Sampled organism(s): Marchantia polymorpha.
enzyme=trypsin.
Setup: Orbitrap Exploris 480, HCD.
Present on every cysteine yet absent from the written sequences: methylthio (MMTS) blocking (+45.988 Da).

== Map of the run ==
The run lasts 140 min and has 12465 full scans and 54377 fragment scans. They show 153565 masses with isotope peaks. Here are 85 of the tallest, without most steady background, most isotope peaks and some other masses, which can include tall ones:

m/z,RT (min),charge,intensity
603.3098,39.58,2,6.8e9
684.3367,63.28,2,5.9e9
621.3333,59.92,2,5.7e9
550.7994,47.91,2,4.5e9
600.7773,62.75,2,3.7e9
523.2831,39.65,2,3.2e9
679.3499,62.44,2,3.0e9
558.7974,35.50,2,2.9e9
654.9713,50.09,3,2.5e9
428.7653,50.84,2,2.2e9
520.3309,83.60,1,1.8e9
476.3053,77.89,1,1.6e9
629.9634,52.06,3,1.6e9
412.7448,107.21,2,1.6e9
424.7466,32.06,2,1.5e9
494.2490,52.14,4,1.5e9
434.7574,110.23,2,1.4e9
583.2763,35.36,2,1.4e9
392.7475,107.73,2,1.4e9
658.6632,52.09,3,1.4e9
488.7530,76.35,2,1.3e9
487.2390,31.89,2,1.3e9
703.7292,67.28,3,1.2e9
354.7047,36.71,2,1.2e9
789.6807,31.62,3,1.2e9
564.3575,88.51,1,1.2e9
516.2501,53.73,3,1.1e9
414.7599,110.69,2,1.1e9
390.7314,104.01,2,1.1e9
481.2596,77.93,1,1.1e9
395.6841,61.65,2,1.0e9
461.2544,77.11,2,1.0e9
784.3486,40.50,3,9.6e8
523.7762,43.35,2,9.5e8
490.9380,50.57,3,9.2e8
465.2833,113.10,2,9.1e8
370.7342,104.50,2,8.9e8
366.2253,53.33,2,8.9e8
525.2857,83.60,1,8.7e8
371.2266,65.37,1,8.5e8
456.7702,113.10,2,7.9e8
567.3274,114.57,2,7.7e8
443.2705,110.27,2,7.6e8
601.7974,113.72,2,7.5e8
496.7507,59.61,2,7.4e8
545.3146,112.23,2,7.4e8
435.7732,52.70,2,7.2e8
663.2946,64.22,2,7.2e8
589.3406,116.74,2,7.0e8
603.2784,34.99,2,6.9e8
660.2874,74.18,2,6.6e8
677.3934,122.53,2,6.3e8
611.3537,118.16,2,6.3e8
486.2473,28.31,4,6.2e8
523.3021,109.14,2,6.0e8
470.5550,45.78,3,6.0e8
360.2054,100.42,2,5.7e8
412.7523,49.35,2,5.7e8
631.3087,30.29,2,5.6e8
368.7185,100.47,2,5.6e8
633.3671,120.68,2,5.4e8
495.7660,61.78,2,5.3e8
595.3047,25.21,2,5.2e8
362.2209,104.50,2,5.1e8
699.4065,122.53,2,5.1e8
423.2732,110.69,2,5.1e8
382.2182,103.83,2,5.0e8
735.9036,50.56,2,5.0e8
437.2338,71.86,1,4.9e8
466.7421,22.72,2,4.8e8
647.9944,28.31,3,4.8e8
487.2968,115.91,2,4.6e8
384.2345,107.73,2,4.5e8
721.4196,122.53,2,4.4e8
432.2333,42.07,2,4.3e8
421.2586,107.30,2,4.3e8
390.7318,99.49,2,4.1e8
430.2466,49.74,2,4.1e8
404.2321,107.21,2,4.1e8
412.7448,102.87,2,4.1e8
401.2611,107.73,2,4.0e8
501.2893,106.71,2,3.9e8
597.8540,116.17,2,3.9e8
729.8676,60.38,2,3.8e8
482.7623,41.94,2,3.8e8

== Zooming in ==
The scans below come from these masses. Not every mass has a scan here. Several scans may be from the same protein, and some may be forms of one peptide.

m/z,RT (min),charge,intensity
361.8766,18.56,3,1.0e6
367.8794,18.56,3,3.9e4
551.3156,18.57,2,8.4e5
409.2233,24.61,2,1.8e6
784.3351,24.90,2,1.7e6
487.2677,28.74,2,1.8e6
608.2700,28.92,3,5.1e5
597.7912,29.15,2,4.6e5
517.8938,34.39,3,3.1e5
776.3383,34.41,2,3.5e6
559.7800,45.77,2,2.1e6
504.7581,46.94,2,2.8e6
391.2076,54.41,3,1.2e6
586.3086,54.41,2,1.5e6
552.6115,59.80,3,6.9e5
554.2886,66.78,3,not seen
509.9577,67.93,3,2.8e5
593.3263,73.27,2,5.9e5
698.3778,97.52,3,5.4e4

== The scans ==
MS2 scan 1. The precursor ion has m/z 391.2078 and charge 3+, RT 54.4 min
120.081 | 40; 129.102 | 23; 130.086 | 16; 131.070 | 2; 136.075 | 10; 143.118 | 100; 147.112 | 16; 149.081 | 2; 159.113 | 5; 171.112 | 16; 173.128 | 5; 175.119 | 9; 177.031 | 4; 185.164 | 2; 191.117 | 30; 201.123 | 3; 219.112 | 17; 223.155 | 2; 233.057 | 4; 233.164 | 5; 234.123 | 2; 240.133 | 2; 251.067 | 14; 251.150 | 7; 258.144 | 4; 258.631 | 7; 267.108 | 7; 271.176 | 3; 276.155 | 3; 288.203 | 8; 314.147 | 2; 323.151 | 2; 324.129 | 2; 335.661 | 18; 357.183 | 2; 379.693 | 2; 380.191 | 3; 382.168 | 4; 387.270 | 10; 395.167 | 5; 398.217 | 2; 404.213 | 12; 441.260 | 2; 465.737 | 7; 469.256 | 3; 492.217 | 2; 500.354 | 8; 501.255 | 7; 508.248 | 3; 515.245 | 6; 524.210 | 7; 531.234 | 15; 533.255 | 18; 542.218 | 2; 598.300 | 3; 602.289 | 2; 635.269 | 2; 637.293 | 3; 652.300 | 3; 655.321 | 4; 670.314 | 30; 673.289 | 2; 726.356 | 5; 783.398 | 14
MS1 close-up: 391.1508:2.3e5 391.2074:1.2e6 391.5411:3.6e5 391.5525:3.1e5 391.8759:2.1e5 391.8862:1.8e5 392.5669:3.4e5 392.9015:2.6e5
Assignment: GLAFLHEGAEK, 0.99
Annotation:
ion	m/z
immonium F	120.081
y1-H2O	129.102
y1-NH3	130.086
a2	143.118
y1	147.112
b2	171.112
int(AF-CO)	191.117
int(AF)	219.112
int(LH-CO)	223.155
int(LH)	251.150
y2-H2O	258.144
int(HE)	267.108
y2	276.155
int(HEG)	324.129
y6++	335.661
int(LHE)	380.191
int(HEGA)	395.167
int(FLH)	398.217
y4	404.213
y8++	465.737
int(AFLH)	469.256
y9++	501.255
y5-H2O	515.245
y5	533.255
y6-H2O	652.300
y6	670.314
y7	783.398

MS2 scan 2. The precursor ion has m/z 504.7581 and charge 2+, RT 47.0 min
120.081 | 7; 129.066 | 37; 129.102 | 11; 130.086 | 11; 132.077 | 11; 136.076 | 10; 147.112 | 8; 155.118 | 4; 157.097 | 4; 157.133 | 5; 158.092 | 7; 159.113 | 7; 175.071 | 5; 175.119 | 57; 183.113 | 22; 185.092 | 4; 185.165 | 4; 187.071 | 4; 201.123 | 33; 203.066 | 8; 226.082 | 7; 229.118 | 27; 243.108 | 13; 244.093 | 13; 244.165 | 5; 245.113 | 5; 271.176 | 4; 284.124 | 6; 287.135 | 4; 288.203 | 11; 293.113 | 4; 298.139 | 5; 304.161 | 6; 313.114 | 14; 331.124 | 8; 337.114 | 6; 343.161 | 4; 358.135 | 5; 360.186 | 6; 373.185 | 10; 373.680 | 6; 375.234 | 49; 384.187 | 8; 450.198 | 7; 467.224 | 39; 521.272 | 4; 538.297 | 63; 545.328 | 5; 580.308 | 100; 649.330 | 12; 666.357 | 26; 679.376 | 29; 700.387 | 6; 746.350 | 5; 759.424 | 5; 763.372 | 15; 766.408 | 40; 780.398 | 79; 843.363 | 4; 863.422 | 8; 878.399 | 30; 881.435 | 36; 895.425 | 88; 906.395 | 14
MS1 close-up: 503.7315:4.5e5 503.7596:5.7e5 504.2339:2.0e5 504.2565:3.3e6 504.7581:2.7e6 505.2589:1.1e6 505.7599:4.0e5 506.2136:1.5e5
Assignment: LDNQYSLR, 0.99
Annotation:
ion	m/z
immonium Y	136.076
y1-NH3	158.092
y1	175.119
a2	201.123
b2	229.118
int(NQ)	243.108
y2-NH3	271.176
y2	288.203
b3	343.161
int(DNQ)	358.135
y3	375.234
y4-NH3	521.272
y4	538.297
y5-NH3	649.330
y5	666.357
y6-NH3	763.372
y6	780.398
y7-NH3	878.399
y7	895.425
Probable co-eluting peptide: GADSVIYER, charge 2, m/z 505.25; its peaks: b2 129.066, b3 244.093, y2 304.161, b4 331.124, y3 467.224, y4 580.308, y5 679.376, y6 766.408, y7 881.435

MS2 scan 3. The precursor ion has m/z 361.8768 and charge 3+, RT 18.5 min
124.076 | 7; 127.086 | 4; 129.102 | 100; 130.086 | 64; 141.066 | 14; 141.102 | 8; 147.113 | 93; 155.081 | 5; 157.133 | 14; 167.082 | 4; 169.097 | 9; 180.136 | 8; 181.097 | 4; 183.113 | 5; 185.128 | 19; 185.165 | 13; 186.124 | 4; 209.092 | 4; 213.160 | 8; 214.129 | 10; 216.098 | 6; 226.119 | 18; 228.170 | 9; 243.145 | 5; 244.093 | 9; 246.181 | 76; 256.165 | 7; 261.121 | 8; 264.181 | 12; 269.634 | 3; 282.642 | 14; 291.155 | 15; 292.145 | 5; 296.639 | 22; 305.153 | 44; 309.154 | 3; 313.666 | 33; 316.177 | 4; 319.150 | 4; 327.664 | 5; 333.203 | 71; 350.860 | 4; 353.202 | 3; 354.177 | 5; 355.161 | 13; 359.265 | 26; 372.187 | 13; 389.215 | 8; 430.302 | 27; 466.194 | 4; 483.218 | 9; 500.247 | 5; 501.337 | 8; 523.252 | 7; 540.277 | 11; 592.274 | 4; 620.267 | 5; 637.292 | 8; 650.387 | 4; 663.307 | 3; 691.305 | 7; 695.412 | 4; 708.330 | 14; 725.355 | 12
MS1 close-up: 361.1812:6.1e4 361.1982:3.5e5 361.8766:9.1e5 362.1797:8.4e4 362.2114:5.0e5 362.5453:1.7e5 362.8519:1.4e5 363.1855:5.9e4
Assignment: KNEQT[Dehydrated]AAIVK, 0.90
Annotation:
ion	m/z
int(T[Dehydrated]A-CO)	127.086
y1-H2O	129.102
y1-NH3	130.086
y1	147.113
int(T[Dehydrated]A)	155.081
int(AI-CO)	157.133
y3++	180.136
int(AI)	185.128
int(IV-CO)	185.165
int(IV)	213.160
int(NE-CO)	216.098
b2-NH3	226.119
y2-H2O	228.170
b2	243.145
int(NE)	244.093
y2	246.181
int(AAI)	256.165
b5++	292.145
b6-NH3++	319.150
b6++	327.664
b3-H2O	354.177
b3-NH3	355.161
y3	359.265
b3	372.187
y4	430.302
b4-NH3	483.218
b4	500.247
y5	501.337
b6-NH3	637.292
y7-NH3	695.412
b7-NH3	708.330
b7	725.355

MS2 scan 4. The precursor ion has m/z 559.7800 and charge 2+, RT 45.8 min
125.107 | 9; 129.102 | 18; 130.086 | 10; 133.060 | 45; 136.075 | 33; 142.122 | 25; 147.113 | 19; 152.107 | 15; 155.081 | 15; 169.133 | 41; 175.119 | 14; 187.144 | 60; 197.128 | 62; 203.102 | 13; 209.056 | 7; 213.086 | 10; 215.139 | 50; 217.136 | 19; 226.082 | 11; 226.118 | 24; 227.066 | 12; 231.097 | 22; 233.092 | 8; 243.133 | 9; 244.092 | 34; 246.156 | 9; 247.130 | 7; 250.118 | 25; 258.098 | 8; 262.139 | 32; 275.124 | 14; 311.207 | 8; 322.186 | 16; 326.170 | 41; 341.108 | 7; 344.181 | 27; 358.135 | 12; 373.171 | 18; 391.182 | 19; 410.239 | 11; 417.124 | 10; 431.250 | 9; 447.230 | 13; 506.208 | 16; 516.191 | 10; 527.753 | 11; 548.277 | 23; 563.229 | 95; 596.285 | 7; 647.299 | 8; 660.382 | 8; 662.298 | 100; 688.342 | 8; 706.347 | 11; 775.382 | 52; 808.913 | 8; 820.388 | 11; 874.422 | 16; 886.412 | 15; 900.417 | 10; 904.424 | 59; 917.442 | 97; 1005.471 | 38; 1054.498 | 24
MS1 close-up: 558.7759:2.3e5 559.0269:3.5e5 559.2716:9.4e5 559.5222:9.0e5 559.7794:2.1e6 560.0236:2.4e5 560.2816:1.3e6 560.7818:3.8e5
Assignment: LMNLEENQK, 0.90
Annotation:
ion	m/z
y1-H2O	129.102
y1-NH3	130.086
y1	147.113
a2	217.136
y5	647.299
y7	874.422
y8	1005.471

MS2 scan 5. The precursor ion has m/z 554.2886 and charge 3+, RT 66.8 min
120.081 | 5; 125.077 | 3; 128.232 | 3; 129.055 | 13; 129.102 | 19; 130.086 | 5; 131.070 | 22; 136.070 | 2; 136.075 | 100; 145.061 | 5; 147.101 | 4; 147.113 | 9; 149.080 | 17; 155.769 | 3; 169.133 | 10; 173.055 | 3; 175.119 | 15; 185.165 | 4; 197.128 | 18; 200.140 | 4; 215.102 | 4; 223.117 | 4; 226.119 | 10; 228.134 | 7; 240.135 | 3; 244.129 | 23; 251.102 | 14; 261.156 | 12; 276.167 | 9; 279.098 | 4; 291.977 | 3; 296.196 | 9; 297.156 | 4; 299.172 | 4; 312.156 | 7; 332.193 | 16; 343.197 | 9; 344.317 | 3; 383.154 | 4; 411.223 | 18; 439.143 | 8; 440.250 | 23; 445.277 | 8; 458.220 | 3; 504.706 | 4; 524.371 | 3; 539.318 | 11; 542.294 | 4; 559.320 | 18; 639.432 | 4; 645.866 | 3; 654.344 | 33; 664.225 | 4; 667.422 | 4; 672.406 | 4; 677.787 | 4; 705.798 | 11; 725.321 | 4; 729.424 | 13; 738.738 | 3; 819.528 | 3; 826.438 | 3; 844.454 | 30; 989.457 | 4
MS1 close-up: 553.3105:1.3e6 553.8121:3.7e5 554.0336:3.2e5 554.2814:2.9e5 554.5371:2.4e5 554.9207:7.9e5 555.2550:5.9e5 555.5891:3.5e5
Assignment: no confident match

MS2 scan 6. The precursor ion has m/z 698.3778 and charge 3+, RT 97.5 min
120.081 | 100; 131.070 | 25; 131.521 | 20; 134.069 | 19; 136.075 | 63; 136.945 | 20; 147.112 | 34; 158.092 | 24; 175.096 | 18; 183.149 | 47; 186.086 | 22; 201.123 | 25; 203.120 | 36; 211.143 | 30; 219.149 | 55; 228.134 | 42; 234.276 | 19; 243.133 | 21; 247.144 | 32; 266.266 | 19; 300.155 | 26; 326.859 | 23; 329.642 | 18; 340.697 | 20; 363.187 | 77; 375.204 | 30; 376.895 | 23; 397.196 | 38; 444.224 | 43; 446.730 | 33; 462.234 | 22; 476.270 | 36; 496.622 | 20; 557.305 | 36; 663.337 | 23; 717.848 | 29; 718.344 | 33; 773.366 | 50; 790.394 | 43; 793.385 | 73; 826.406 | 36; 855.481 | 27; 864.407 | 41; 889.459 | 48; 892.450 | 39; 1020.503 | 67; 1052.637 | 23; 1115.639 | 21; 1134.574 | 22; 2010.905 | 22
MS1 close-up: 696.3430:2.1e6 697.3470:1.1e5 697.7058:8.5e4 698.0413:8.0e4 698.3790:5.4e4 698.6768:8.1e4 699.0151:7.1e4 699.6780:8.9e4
Assignment: unknown

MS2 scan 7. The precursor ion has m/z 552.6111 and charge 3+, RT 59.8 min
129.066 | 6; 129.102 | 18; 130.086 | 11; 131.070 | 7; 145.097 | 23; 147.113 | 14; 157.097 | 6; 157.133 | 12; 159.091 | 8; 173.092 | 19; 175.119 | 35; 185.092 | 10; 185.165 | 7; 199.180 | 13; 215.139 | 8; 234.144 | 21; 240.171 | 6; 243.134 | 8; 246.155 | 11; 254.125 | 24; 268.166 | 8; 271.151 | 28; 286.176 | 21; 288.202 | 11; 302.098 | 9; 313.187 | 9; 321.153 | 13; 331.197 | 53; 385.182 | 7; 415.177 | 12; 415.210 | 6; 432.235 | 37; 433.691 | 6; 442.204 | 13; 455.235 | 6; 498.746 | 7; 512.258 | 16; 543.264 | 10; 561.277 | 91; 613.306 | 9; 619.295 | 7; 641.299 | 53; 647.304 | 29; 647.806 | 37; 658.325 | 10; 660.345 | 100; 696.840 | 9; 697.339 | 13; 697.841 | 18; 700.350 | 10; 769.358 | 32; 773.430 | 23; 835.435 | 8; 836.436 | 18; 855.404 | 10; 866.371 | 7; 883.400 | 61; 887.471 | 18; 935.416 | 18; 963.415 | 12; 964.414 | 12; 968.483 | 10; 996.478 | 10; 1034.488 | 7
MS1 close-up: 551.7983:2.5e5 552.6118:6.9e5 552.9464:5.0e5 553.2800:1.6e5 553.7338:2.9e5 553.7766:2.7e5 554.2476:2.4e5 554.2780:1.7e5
Assignment: NRPSGEQNLVEWAR, 0.99
Annotation:
ion	m/z
int(PS-CO)	157.097
immonium W	159.091
y1	175.119
int(PS)	185.092
y2	246.155
b2-NH3	254.125
b2	271.151
b6++	321.153
b7++	385.182
y3-NH3	415.210
y3	432.235
b8-NH3++	433.691
b8++	442.204
b4	455.235
b9++	498.746
b5	512.258
y4-H2O	543.264
y4	561.277
a6	613.306
b6	641.299
y5	660.345
b12-H2O++	696.840
b12-H2O++ isotope	697.339
b12-H2O++ 2nd isotope	697.841
b7	769.358
y6	773.430
a8	855.404
b8-NH3	866.371
b8	883.400
y7	887.471
a9	968.483
b9	996.478

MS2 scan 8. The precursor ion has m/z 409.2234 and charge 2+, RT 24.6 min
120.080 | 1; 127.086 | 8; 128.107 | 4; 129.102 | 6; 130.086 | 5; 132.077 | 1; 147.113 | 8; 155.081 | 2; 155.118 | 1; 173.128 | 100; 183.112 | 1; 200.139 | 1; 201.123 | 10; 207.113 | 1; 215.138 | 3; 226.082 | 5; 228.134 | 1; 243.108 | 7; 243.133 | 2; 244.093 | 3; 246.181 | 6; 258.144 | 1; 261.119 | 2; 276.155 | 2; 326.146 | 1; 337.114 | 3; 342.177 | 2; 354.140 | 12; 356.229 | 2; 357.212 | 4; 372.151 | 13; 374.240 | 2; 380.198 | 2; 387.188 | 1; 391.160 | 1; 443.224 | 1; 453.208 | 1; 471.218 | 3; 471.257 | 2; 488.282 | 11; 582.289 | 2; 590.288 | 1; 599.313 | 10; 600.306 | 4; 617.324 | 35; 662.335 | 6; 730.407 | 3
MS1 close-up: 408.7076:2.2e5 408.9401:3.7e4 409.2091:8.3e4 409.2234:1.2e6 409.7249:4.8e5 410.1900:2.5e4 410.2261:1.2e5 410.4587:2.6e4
Assignment: SLENQVK, 0.99
Annotation:
ion	m/z
y1-H2O	129.102
y1-NH3	130.086
y1	147.113
a2	173.128
b2-H2O	183.112
int(QV-CO)	200.139
b2	201.123
int(LE-CO)	215.138
int(EN-H2O)	226.082
int(QV)	228.134
int(NQ)	243.108
int(LE)	243.133
int(EN)	244.093
y2	246.181
int(NQV)	342.177
int(ENQ-H2O)	354.140
y3-H2O	356.229
y3-NH3	357.212
int(ENQ)	372.151
y3	374.240
int(ENQV)	471.218
y4-NH3	471.257
y4	488.282
y5-H2O	599.313
y5	617.324
y6	730.407

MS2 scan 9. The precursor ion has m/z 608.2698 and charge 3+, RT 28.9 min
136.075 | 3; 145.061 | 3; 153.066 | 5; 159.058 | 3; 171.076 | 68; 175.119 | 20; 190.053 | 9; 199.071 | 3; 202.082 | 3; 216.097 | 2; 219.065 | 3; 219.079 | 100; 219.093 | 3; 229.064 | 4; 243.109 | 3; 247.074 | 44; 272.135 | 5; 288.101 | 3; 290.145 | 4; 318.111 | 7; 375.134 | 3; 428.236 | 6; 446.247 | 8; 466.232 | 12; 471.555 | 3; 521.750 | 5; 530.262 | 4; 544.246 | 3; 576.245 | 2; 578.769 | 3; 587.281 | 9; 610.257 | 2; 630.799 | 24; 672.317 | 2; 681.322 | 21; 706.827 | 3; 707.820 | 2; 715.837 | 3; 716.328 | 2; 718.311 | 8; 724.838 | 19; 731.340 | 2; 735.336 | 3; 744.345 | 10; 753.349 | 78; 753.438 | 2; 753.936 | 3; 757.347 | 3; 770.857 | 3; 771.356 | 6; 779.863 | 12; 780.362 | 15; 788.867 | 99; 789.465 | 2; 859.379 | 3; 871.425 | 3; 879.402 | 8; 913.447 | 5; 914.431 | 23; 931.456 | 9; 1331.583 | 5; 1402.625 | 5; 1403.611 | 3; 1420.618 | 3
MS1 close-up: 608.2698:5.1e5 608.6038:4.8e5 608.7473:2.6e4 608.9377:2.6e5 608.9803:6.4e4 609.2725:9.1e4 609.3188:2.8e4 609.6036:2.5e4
Assignment: DMAGSTSNQPVSSDRDR, 0.99
Annotation:
ion	m/z
int(GS)	145.061
y1	175.119
int(SN)	202.082
int(AGS)	216.097
a2	219.079
b2-H2O	229.064
int(NQ)	243.109
b2	247.074
y2-H2O	272.135
y2	290.145
b3	318.111
b4	375.134
y3-H2O	428.236
y3	446.247
y8++	466.232
y9-NH3++	521.750
y9++	530.262
y4-NH3	544.246
y10-NH3++	578.769
y10++	587.281
y11++	630.799
y12-H2O++	672.317
y12++	681.322
y13-H2O++	715.837
y13-NH3++	716.328
y6-NH3	718.311
y13++	724.838
y6	735.336
y14-H2O++	744.345
y14++	753.349
y15-H2O++	779.863
y15-NH3++	780.362
y15++	788.867
y8-H2O	913.447
y8-NH3	914.431
y8	931.456

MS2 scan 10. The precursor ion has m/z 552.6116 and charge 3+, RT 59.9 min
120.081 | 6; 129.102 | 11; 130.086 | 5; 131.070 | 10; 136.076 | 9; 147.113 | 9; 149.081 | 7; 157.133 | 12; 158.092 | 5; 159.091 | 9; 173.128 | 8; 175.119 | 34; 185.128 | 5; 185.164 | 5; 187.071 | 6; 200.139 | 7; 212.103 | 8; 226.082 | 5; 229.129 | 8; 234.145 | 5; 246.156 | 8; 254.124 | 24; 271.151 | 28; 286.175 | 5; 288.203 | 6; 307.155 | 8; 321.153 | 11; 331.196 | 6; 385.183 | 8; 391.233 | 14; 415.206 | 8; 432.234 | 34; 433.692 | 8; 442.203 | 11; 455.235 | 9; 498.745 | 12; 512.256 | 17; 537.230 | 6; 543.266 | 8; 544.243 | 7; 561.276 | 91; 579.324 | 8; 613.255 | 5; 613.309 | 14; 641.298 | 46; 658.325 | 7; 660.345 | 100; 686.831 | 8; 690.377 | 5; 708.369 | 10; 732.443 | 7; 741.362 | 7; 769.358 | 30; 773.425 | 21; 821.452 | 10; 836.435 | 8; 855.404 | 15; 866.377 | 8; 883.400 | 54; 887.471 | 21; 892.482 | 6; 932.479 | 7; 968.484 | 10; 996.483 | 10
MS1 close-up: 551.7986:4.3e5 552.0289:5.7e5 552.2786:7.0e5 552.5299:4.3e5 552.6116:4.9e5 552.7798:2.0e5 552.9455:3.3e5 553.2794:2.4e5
Same precursor as scan 7 and at about the same time. Recurring here: that scan's b9++, y1, y2, y3, y4, y5, y6 and y7.
Assignment: NRPSGEQNLVEWAR, 0.99
Annotation:
ion	m/z
y1-NH3	158.092
immonium W	159.091
y1	175.119
int(GE)	187.071
y2-NH3	229.129
y2	246.156
b2-NH3	254.124
b2	271.151
b6++	321.153
b7++	385.183
y3-NH3	415.206
y3	432.234
b8-NH3++	433.692
b8++	442.203
b4	455.235
b9++	498.745
b5	512.256
y4-H2O	543.266
y4	561.276
int(PSGEQN)	613.255
b6	641.298
y5	660.345
b13++	741.362
b7	769.358
y6	773.425
a8	855.404
b8-NH3	866.377
b8	883.400
y7	887.471
a9	968.484
b9	996.483

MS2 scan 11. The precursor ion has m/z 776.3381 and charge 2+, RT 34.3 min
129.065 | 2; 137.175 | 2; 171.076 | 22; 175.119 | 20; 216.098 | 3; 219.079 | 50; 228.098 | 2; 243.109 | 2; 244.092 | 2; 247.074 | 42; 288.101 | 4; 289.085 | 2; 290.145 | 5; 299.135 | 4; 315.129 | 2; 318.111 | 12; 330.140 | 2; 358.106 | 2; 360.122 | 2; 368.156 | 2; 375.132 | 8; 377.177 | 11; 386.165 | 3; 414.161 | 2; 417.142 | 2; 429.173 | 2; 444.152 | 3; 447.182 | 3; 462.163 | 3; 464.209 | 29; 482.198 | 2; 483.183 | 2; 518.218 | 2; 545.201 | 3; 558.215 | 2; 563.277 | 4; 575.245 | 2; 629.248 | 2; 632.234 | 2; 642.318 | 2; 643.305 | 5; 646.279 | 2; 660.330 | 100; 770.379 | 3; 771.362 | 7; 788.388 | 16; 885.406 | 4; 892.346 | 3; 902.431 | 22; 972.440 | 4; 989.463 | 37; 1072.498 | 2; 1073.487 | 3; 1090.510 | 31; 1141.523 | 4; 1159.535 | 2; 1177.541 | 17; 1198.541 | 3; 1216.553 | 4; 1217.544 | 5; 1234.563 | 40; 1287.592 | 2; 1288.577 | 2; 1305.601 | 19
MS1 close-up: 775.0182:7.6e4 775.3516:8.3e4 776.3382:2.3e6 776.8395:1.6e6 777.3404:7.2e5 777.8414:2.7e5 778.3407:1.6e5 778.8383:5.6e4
Against scan 9, this peptide measures about 271.13 Da lighter. Recurring here: that scan's b2, b3, b4, y1 and y2. Moved by the same mass: scan 9's y6 to 464.209 (y4 here), y8 to 660.330 (y6 here).
Assignment: DMAGSTSNQPVSSDR, 0.99
Annotation:
ion	m/z
int(AG)	129.065
y1	175.119
int(AGS)	216.098
a2	219.079
int(NQ)	243.109
b2	247.074
y2	290.145
b3	318.111
int(SNQ)	330.140
b4	375.132
y3	377.177
b5-H2O	444.152
y4-NH3	447.182
b5	462.163
y4	464.209
b6-H2O	545.201
y5	563.277
b7-H2O	632.234
y6-H2O	642.318
y6-NH3	643.305
y6	660.330
y7-H2O	770.379
y7-NH3	771.362
y7	788.388
y8-NH3	885.406
b9	892.346
y8	902.431
y9-NH3	972.440
y9	989.463
y10-H2O	1072.498
y10-NH3	1073.487
y10	1090.510
y11-H2O	1159.535
y11	1177.541
y12-H2O	1216.553
y12-NH3	1217.544
y12	1234.563
y13-H2O	1287.592
y13-NH3	1288.577
y13	1305.601

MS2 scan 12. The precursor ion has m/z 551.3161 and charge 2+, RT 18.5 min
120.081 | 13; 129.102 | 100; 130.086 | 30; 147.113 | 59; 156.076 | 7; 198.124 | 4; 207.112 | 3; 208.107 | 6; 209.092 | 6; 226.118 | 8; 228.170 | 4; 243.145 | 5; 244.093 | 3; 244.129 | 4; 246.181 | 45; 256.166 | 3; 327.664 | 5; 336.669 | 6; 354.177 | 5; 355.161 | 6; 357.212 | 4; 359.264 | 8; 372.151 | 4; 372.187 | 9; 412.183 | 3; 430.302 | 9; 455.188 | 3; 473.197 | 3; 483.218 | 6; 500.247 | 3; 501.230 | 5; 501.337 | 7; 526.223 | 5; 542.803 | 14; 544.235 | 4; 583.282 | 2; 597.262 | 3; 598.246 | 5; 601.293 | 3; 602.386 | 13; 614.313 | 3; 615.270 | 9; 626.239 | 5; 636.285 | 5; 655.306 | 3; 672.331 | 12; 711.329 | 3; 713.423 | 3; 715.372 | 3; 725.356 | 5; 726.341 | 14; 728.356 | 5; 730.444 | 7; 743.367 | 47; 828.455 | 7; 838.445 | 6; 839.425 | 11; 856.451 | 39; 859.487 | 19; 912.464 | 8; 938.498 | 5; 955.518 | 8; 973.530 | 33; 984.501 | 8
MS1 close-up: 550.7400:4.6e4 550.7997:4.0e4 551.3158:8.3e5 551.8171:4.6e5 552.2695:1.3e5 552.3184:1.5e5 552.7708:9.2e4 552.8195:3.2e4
Against scan 3, this peptide measures about 18.01 Da heavier. The peaks in common include scan 3's b2, b3, b4, y1, y2, y3, y4 and y5. Moved by the same mass, divided by the ion's charge: scan 3's b6++ to 336.669, b7 to 743.367.
Assignment: KNEQTAAIVK, 0.99
Annotation:
ion	m/z
y1-H2O	129.102
y1-NH3	130.086
y1	147.113
b2-NH3	226.118
y2-H2O	228.170
b2	243.145
int(NE)	244.093
int(TAA)	244.129
y2	246.181
int(AAI)	256.166
b6-H2O++	327.664
b6++	336.669
b3-H2O	354.177
b3-NH3	355.161
y7-NH3++	357.212
y3	359.264
int(NEQ)	372.151
b3	372.187
y4	430.302
int(NEQT)	473.197
b4-NH3	483.218
b4	500.247
y5	501.337
p-NH3++	542.803
b5-H2O	583.282
b5	601.293
y6	602.386
b6-NH3	655.306
b6	672.331
y7-NH3	713.423
a7	715.372
b7-H2O	725.356
b7-NH3	726.341
y7	730.444
b7	743.367
a8	828.455
b8-H2O	838.445
b8-NH3	839.425
b8	856.451
y8	859.487
b9-NH3	938.498
b9	955.518
y9	973.530

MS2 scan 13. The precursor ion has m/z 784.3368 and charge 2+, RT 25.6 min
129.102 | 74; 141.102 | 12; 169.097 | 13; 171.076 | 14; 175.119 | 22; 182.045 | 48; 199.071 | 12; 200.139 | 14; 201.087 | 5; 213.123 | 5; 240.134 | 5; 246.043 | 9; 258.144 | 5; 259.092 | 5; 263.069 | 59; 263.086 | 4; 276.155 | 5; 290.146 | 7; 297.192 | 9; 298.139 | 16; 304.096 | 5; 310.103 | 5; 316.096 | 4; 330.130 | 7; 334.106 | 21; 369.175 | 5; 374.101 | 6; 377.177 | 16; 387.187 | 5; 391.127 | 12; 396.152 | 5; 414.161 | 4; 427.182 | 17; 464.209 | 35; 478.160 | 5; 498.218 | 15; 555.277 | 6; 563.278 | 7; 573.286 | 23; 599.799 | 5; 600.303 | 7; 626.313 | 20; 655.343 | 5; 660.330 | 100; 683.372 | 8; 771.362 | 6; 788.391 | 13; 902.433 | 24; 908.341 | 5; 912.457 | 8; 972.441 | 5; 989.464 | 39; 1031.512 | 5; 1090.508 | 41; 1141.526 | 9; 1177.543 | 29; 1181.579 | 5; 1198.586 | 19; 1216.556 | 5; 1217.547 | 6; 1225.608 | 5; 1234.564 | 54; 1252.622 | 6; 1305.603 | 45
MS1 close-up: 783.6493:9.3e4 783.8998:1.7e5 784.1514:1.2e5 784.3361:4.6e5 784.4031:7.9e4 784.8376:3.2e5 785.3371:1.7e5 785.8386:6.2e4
Compared with scan 11, the neutral mass is about 16.00 Da heavier. The peaks in common include that scan's y6, y7, y8, y9, y10, y11, y12 and y13. Moved by the same mass: scan 11's b2 to 263.069, b3 to 334.106, b4 to 391.127, b5 to 478.160, b9 to 908.341.
Assignment: DM[Oxidation]AGSTSNQPVSSDR, 0.99
Annotation:
ion	m/z
y1	175.119
b2-CH4SO	199.071
b2	263.069
y2	290.146
b3-H2O	316.096
b3	334.106
y3	377.177
b4	391.127
b5-CH4SO	414.161
y4	464.209
b5	478.160
y5	563.278
y6	660.330
y7-NH3	771.362
y7	788.391
y8	902.433
b9	908.341
y9-NH3	972.441
y9	989.464
y10	1090.508
y11	1177.543
y12-H2O	1216.556
y12-NH3	1217.547
y12	1234.564
y13	1305.603

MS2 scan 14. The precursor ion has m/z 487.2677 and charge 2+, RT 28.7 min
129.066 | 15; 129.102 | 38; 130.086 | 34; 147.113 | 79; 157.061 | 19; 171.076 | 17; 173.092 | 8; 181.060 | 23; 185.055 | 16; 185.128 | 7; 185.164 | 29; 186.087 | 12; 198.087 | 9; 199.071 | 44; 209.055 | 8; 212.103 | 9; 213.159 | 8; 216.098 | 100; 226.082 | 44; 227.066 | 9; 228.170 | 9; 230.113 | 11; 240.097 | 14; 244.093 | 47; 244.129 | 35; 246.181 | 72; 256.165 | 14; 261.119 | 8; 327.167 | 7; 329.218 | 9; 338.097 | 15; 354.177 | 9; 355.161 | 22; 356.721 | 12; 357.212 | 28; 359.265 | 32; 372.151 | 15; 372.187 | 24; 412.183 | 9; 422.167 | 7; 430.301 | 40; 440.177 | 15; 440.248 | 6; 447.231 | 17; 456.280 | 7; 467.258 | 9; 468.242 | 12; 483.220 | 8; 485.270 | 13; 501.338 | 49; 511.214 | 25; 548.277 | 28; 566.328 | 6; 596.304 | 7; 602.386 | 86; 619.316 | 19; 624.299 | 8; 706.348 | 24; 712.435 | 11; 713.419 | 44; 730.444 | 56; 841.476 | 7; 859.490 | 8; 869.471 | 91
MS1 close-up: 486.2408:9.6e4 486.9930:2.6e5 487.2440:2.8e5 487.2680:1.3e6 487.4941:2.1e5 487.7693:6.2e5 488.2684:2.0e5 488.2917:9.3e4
Compared with scan 12, the neutral mass is about 128.10 Da lighter. Recurring here: scan 12's y1, y2, y3, y4, y5, y6, y7 and y8. Moved by the same mass: that scan's b3 to 244.093 (b2 here), b4 to 372.151 (b3 here).
Assignment: NEQTAAIVK, 0.99
Annotation:
ion	m/z
y1-H2O	129.102
y1-NH3	130.086
y1	147.113
int(TA)	173.092
int(AI)	185.128
int(IV-CO)	185.164
int(QT-H2O)	212.103
int(IV)	213.159
a2	216.098
b2-H2O	226.082
b2-NH3	227.066
y2-H2O	228.170
int(QT)	230.113
b2	244.093
int(TAA)	244.129
y2	246.181
int(AAI)	256.165
y7-H2O++	356.721
y7-NH3++	357.212
y3	359.265
b3	372.151
int(QTAA)	372.187
y4	430.301
y5	501.338
y6	602.386
y7-H2O	712.435
y7-NH3	713.419
y7	730.444
y8-H2O	841.476
y8	859.490

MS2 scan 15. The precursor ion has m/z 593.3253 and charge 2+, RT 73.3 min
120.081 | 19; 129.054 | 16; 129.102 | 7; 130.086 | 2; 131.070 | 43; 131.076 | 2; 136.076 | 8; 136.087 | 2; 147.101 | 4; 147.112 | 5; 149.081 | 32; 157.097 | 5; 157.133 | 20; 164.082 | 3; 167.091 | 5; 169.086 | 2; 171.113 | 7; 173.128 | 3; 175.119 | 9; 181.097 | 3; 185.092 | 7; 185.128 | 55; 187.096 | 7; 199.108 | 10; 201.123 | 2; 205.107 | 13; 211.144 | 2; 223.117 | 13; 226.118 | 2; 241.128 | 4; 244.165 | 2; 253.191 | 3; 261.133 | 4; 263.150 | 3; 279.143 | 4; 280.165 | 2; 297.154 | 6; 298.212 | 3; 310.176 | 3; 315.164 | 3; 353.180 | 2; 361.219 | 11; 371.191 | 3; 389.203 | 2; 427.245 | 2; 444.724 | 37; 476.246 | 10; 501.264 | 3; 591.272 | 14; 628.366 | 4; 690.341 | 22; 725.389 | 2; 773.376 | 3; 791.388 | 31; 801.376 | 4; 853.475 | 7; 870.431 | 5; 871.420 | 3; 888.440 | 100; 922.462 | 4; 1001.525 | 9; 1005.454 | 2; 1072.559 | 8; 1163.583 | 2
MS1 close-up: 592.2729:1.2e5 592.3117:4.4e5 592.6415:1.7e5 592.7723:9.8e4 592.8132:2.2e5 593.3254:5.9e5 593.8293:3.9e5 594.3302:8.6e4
Assignment: IALPTVDDSVR, 0.99
Annotation:
ion	m/z
a2	157.133
int(PT-CO)	171.113
int(TV-CO)	173.128
y1	175.119
int(PT-H2O)	181.097
b2	185.128
int(PT)	199.108
int(TV)	201.123
int(LP)	211.144
b3	298.212
y3	361.219
y8++	444.724
y4	476.246
y9++	501.264
y5	591.272
y6	690.341
y7-H2O	773.376
y7	791.388
y8-H2O	870.431
y8-NH3	871.420
y8	888.440
y9	1001.525
y10	1072.559

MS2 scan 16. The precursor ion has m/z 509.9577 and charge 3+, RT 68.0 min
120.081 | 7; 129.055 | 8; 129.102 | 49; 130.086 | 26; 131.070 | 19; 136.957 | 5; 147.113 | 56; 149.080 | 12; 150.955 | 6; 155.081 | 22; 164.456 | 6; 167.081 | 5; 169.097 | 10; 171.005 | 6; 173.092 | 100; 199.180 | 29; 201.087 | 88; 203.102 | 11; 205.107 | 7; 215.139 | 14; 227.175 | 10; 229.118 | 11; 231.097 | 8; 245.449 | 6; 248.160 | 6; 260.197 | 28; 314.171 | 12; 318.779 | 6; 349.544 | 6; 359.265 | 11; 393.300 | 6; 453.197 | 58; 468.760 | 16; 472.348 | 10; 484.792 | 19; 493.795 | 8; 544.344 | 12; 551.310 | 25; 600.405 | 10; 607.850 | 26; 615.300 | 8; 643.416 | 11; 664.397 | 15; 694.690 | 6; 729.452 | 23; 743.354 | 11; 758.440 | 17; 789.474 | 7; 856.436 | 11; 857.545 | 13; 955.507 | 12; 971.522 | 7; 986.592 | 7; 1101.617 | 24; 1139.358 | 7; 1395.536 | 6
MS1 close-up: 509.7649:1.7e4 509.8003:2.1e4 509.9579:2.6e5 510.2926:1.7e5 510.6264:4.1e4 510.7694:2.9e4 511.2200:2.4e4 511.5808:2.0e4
Assignment: AELLDEKEQIVLK, 0.99
Annotation:
ion	m/z
y1-H2O	129.102
y1-NH3	130.086
y1	147.113
a2	173.092
int(LL-CO)	199.180
b2	201.087
int(LL)	227.175
int(LD)	229.118
y2	260.197
b3	314.171
y3	359.265
y4	472.348
y8-H2O++	484.792
y8++	493.795
y9++	551.310
y5	600.405
y10++	607.850
y11++	664.397
y6	729.452
y7	857.545
y8	986.592
y9	1101.617

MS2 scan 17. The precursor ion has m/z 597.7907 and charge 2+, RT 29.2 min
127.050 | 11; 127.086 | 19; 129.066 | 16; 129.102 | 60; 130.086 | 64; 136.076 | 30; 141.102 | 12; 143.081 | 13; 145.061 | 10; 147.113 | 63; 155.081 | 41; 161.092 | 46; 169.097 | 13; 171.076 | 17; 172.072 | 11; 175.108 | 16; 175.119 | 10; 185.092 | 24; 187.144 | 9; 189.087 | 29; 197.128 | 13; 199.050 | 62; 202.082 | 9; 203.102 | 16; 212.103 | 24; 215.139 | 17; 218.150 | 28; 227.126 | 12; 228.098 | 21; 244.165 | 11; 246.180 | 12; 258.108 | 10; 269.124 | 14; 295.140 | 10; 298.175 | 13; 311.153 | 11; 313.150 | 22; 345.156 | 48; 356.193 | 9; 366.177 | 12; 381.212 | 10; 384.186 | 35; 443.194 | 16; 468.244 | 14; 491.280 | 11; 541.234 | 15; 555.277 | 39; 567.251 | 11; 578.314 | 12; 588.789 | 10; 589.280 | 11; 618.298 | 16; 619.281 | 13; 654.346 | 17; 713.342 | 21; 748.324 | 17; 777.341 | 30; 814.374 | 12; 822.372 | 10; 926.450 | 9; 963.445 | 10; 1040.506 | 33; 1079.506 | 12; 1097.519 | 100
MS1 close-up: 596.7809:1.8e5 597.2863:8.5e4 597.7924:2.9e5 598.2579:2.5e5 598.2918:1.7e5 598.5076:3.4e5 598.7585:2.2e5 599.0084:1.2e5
Assignment: PGGGGSQVSSYAK, 0.99
Annotation:
ion	m/z
int(GS-H2O)	127.050
a2	127.086
y1-H2O	129.102
y1-NH3	130.086
immonium Y	136.076
int(GS)	145.061
y1	147.113
b2	155.081
int(GGG)	172.072
int(GGS)	202.082
b3	212.103
y2	218.150
b4	269.124
y3	381.212
y4	468.244
b7	541.234
y5	555.277
p-H2O++	588.789
p-NH3++	589.280
y6	654.346
b10	814.374
y9	926.450
y11	1040.506
y12-H2O	1079.506
y12	1097.519

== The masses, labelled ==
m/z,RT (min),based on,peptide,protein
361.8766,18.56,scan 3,KNEQT[Dehydrated]AAIVK,Kinesin-like calmodulin-binding protein (A0A1L7B568)
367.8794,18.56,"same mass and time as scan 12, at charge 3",KNEQTAAIVK,Kinesin-like calmodulin-binding protein (A0A1L7B568)
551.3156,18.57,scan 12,KNEQTAAIVK,Kinesin-like calmodulin-binding protein (A0A1L7B568)
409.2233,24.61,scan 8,SLENQVK,Kinesin-like calmodulin-binding protein (A0A1L7B568)
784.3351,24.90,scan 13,DM[Oxidation]AGSTSNQPVSSDR,non-specific serine/threonine protein kinase (A0A176WDH3)
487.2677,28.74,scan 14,NEQTAAIVK,Kinesin-like calmodulin-binding protein (A0A1L7B568)
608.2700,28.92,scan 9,DMAGSTSNQPVSSDRDR,non-specific serine/threonine protein kinase (A0A176WDH3)
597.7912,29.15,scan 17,PGGGGSQVSSYAK,non-specific serine/threonine protein kinase (A0A176WDH3)
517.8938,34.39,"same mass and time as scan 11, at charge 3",DMAGSTSNQPVSSDR,non-specific serine/threonine protein kinase (A0A176WDH3)
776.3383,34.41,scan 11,DMAGSTSNQPVSSDR,non-specific serine/threonine protein kinase (A0A176WDH3)
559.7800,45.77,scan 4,LMNLEENQK,CNH domain-containing protein (A0A176VFR1)
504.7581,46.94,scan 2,LDNQYSLR,non-specific serine/threonine protein kinase (A0A176WDH3)
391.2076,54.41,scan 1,GLAFLHEGAEK,non-specific serine/threonine protein kinase (A0A176WDH3)
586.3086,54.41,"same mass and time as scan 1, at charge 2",GLAFLHEGAEK,non-specific serine/threonine protein kinase (A0A176WDH3)
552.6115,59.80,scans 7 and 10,NRPSGEQNLVEWAR,non-specific serine/threonine protein kinase (A0A176WDH3)
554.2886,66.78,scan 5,no label,-
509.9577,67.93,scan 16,AELLDEKEQIVLK,Kinesin-like calmodulin-binding protein (A0A1L7B568)
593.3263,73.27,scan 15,IALPTVDDSVR,non-specific serine/threonine protein kinase (A0A176WDH3)
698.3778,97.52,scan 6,no label,-

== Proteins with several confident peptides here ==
- Scans 1, 2, 7, 9, 10, 11, 13, 15 and 17: 7 peptides of non-specific serine/threonine protein kinase (AXG93_1962s1450, A0A176WDH3). These scans cover residues 62-72, 209-219, 308-321, 338-345, 383-399 and 426-438 of its 447 residues.
- Scans 3, 8, 12, 14 and 16: 4 peptides of Kinesin-like calmodulin-binding protein (MARPO_0012s0174, A0A1L7B568). These scans cover residues 712-724, 786-792 and 906-915 of its 1331 residues.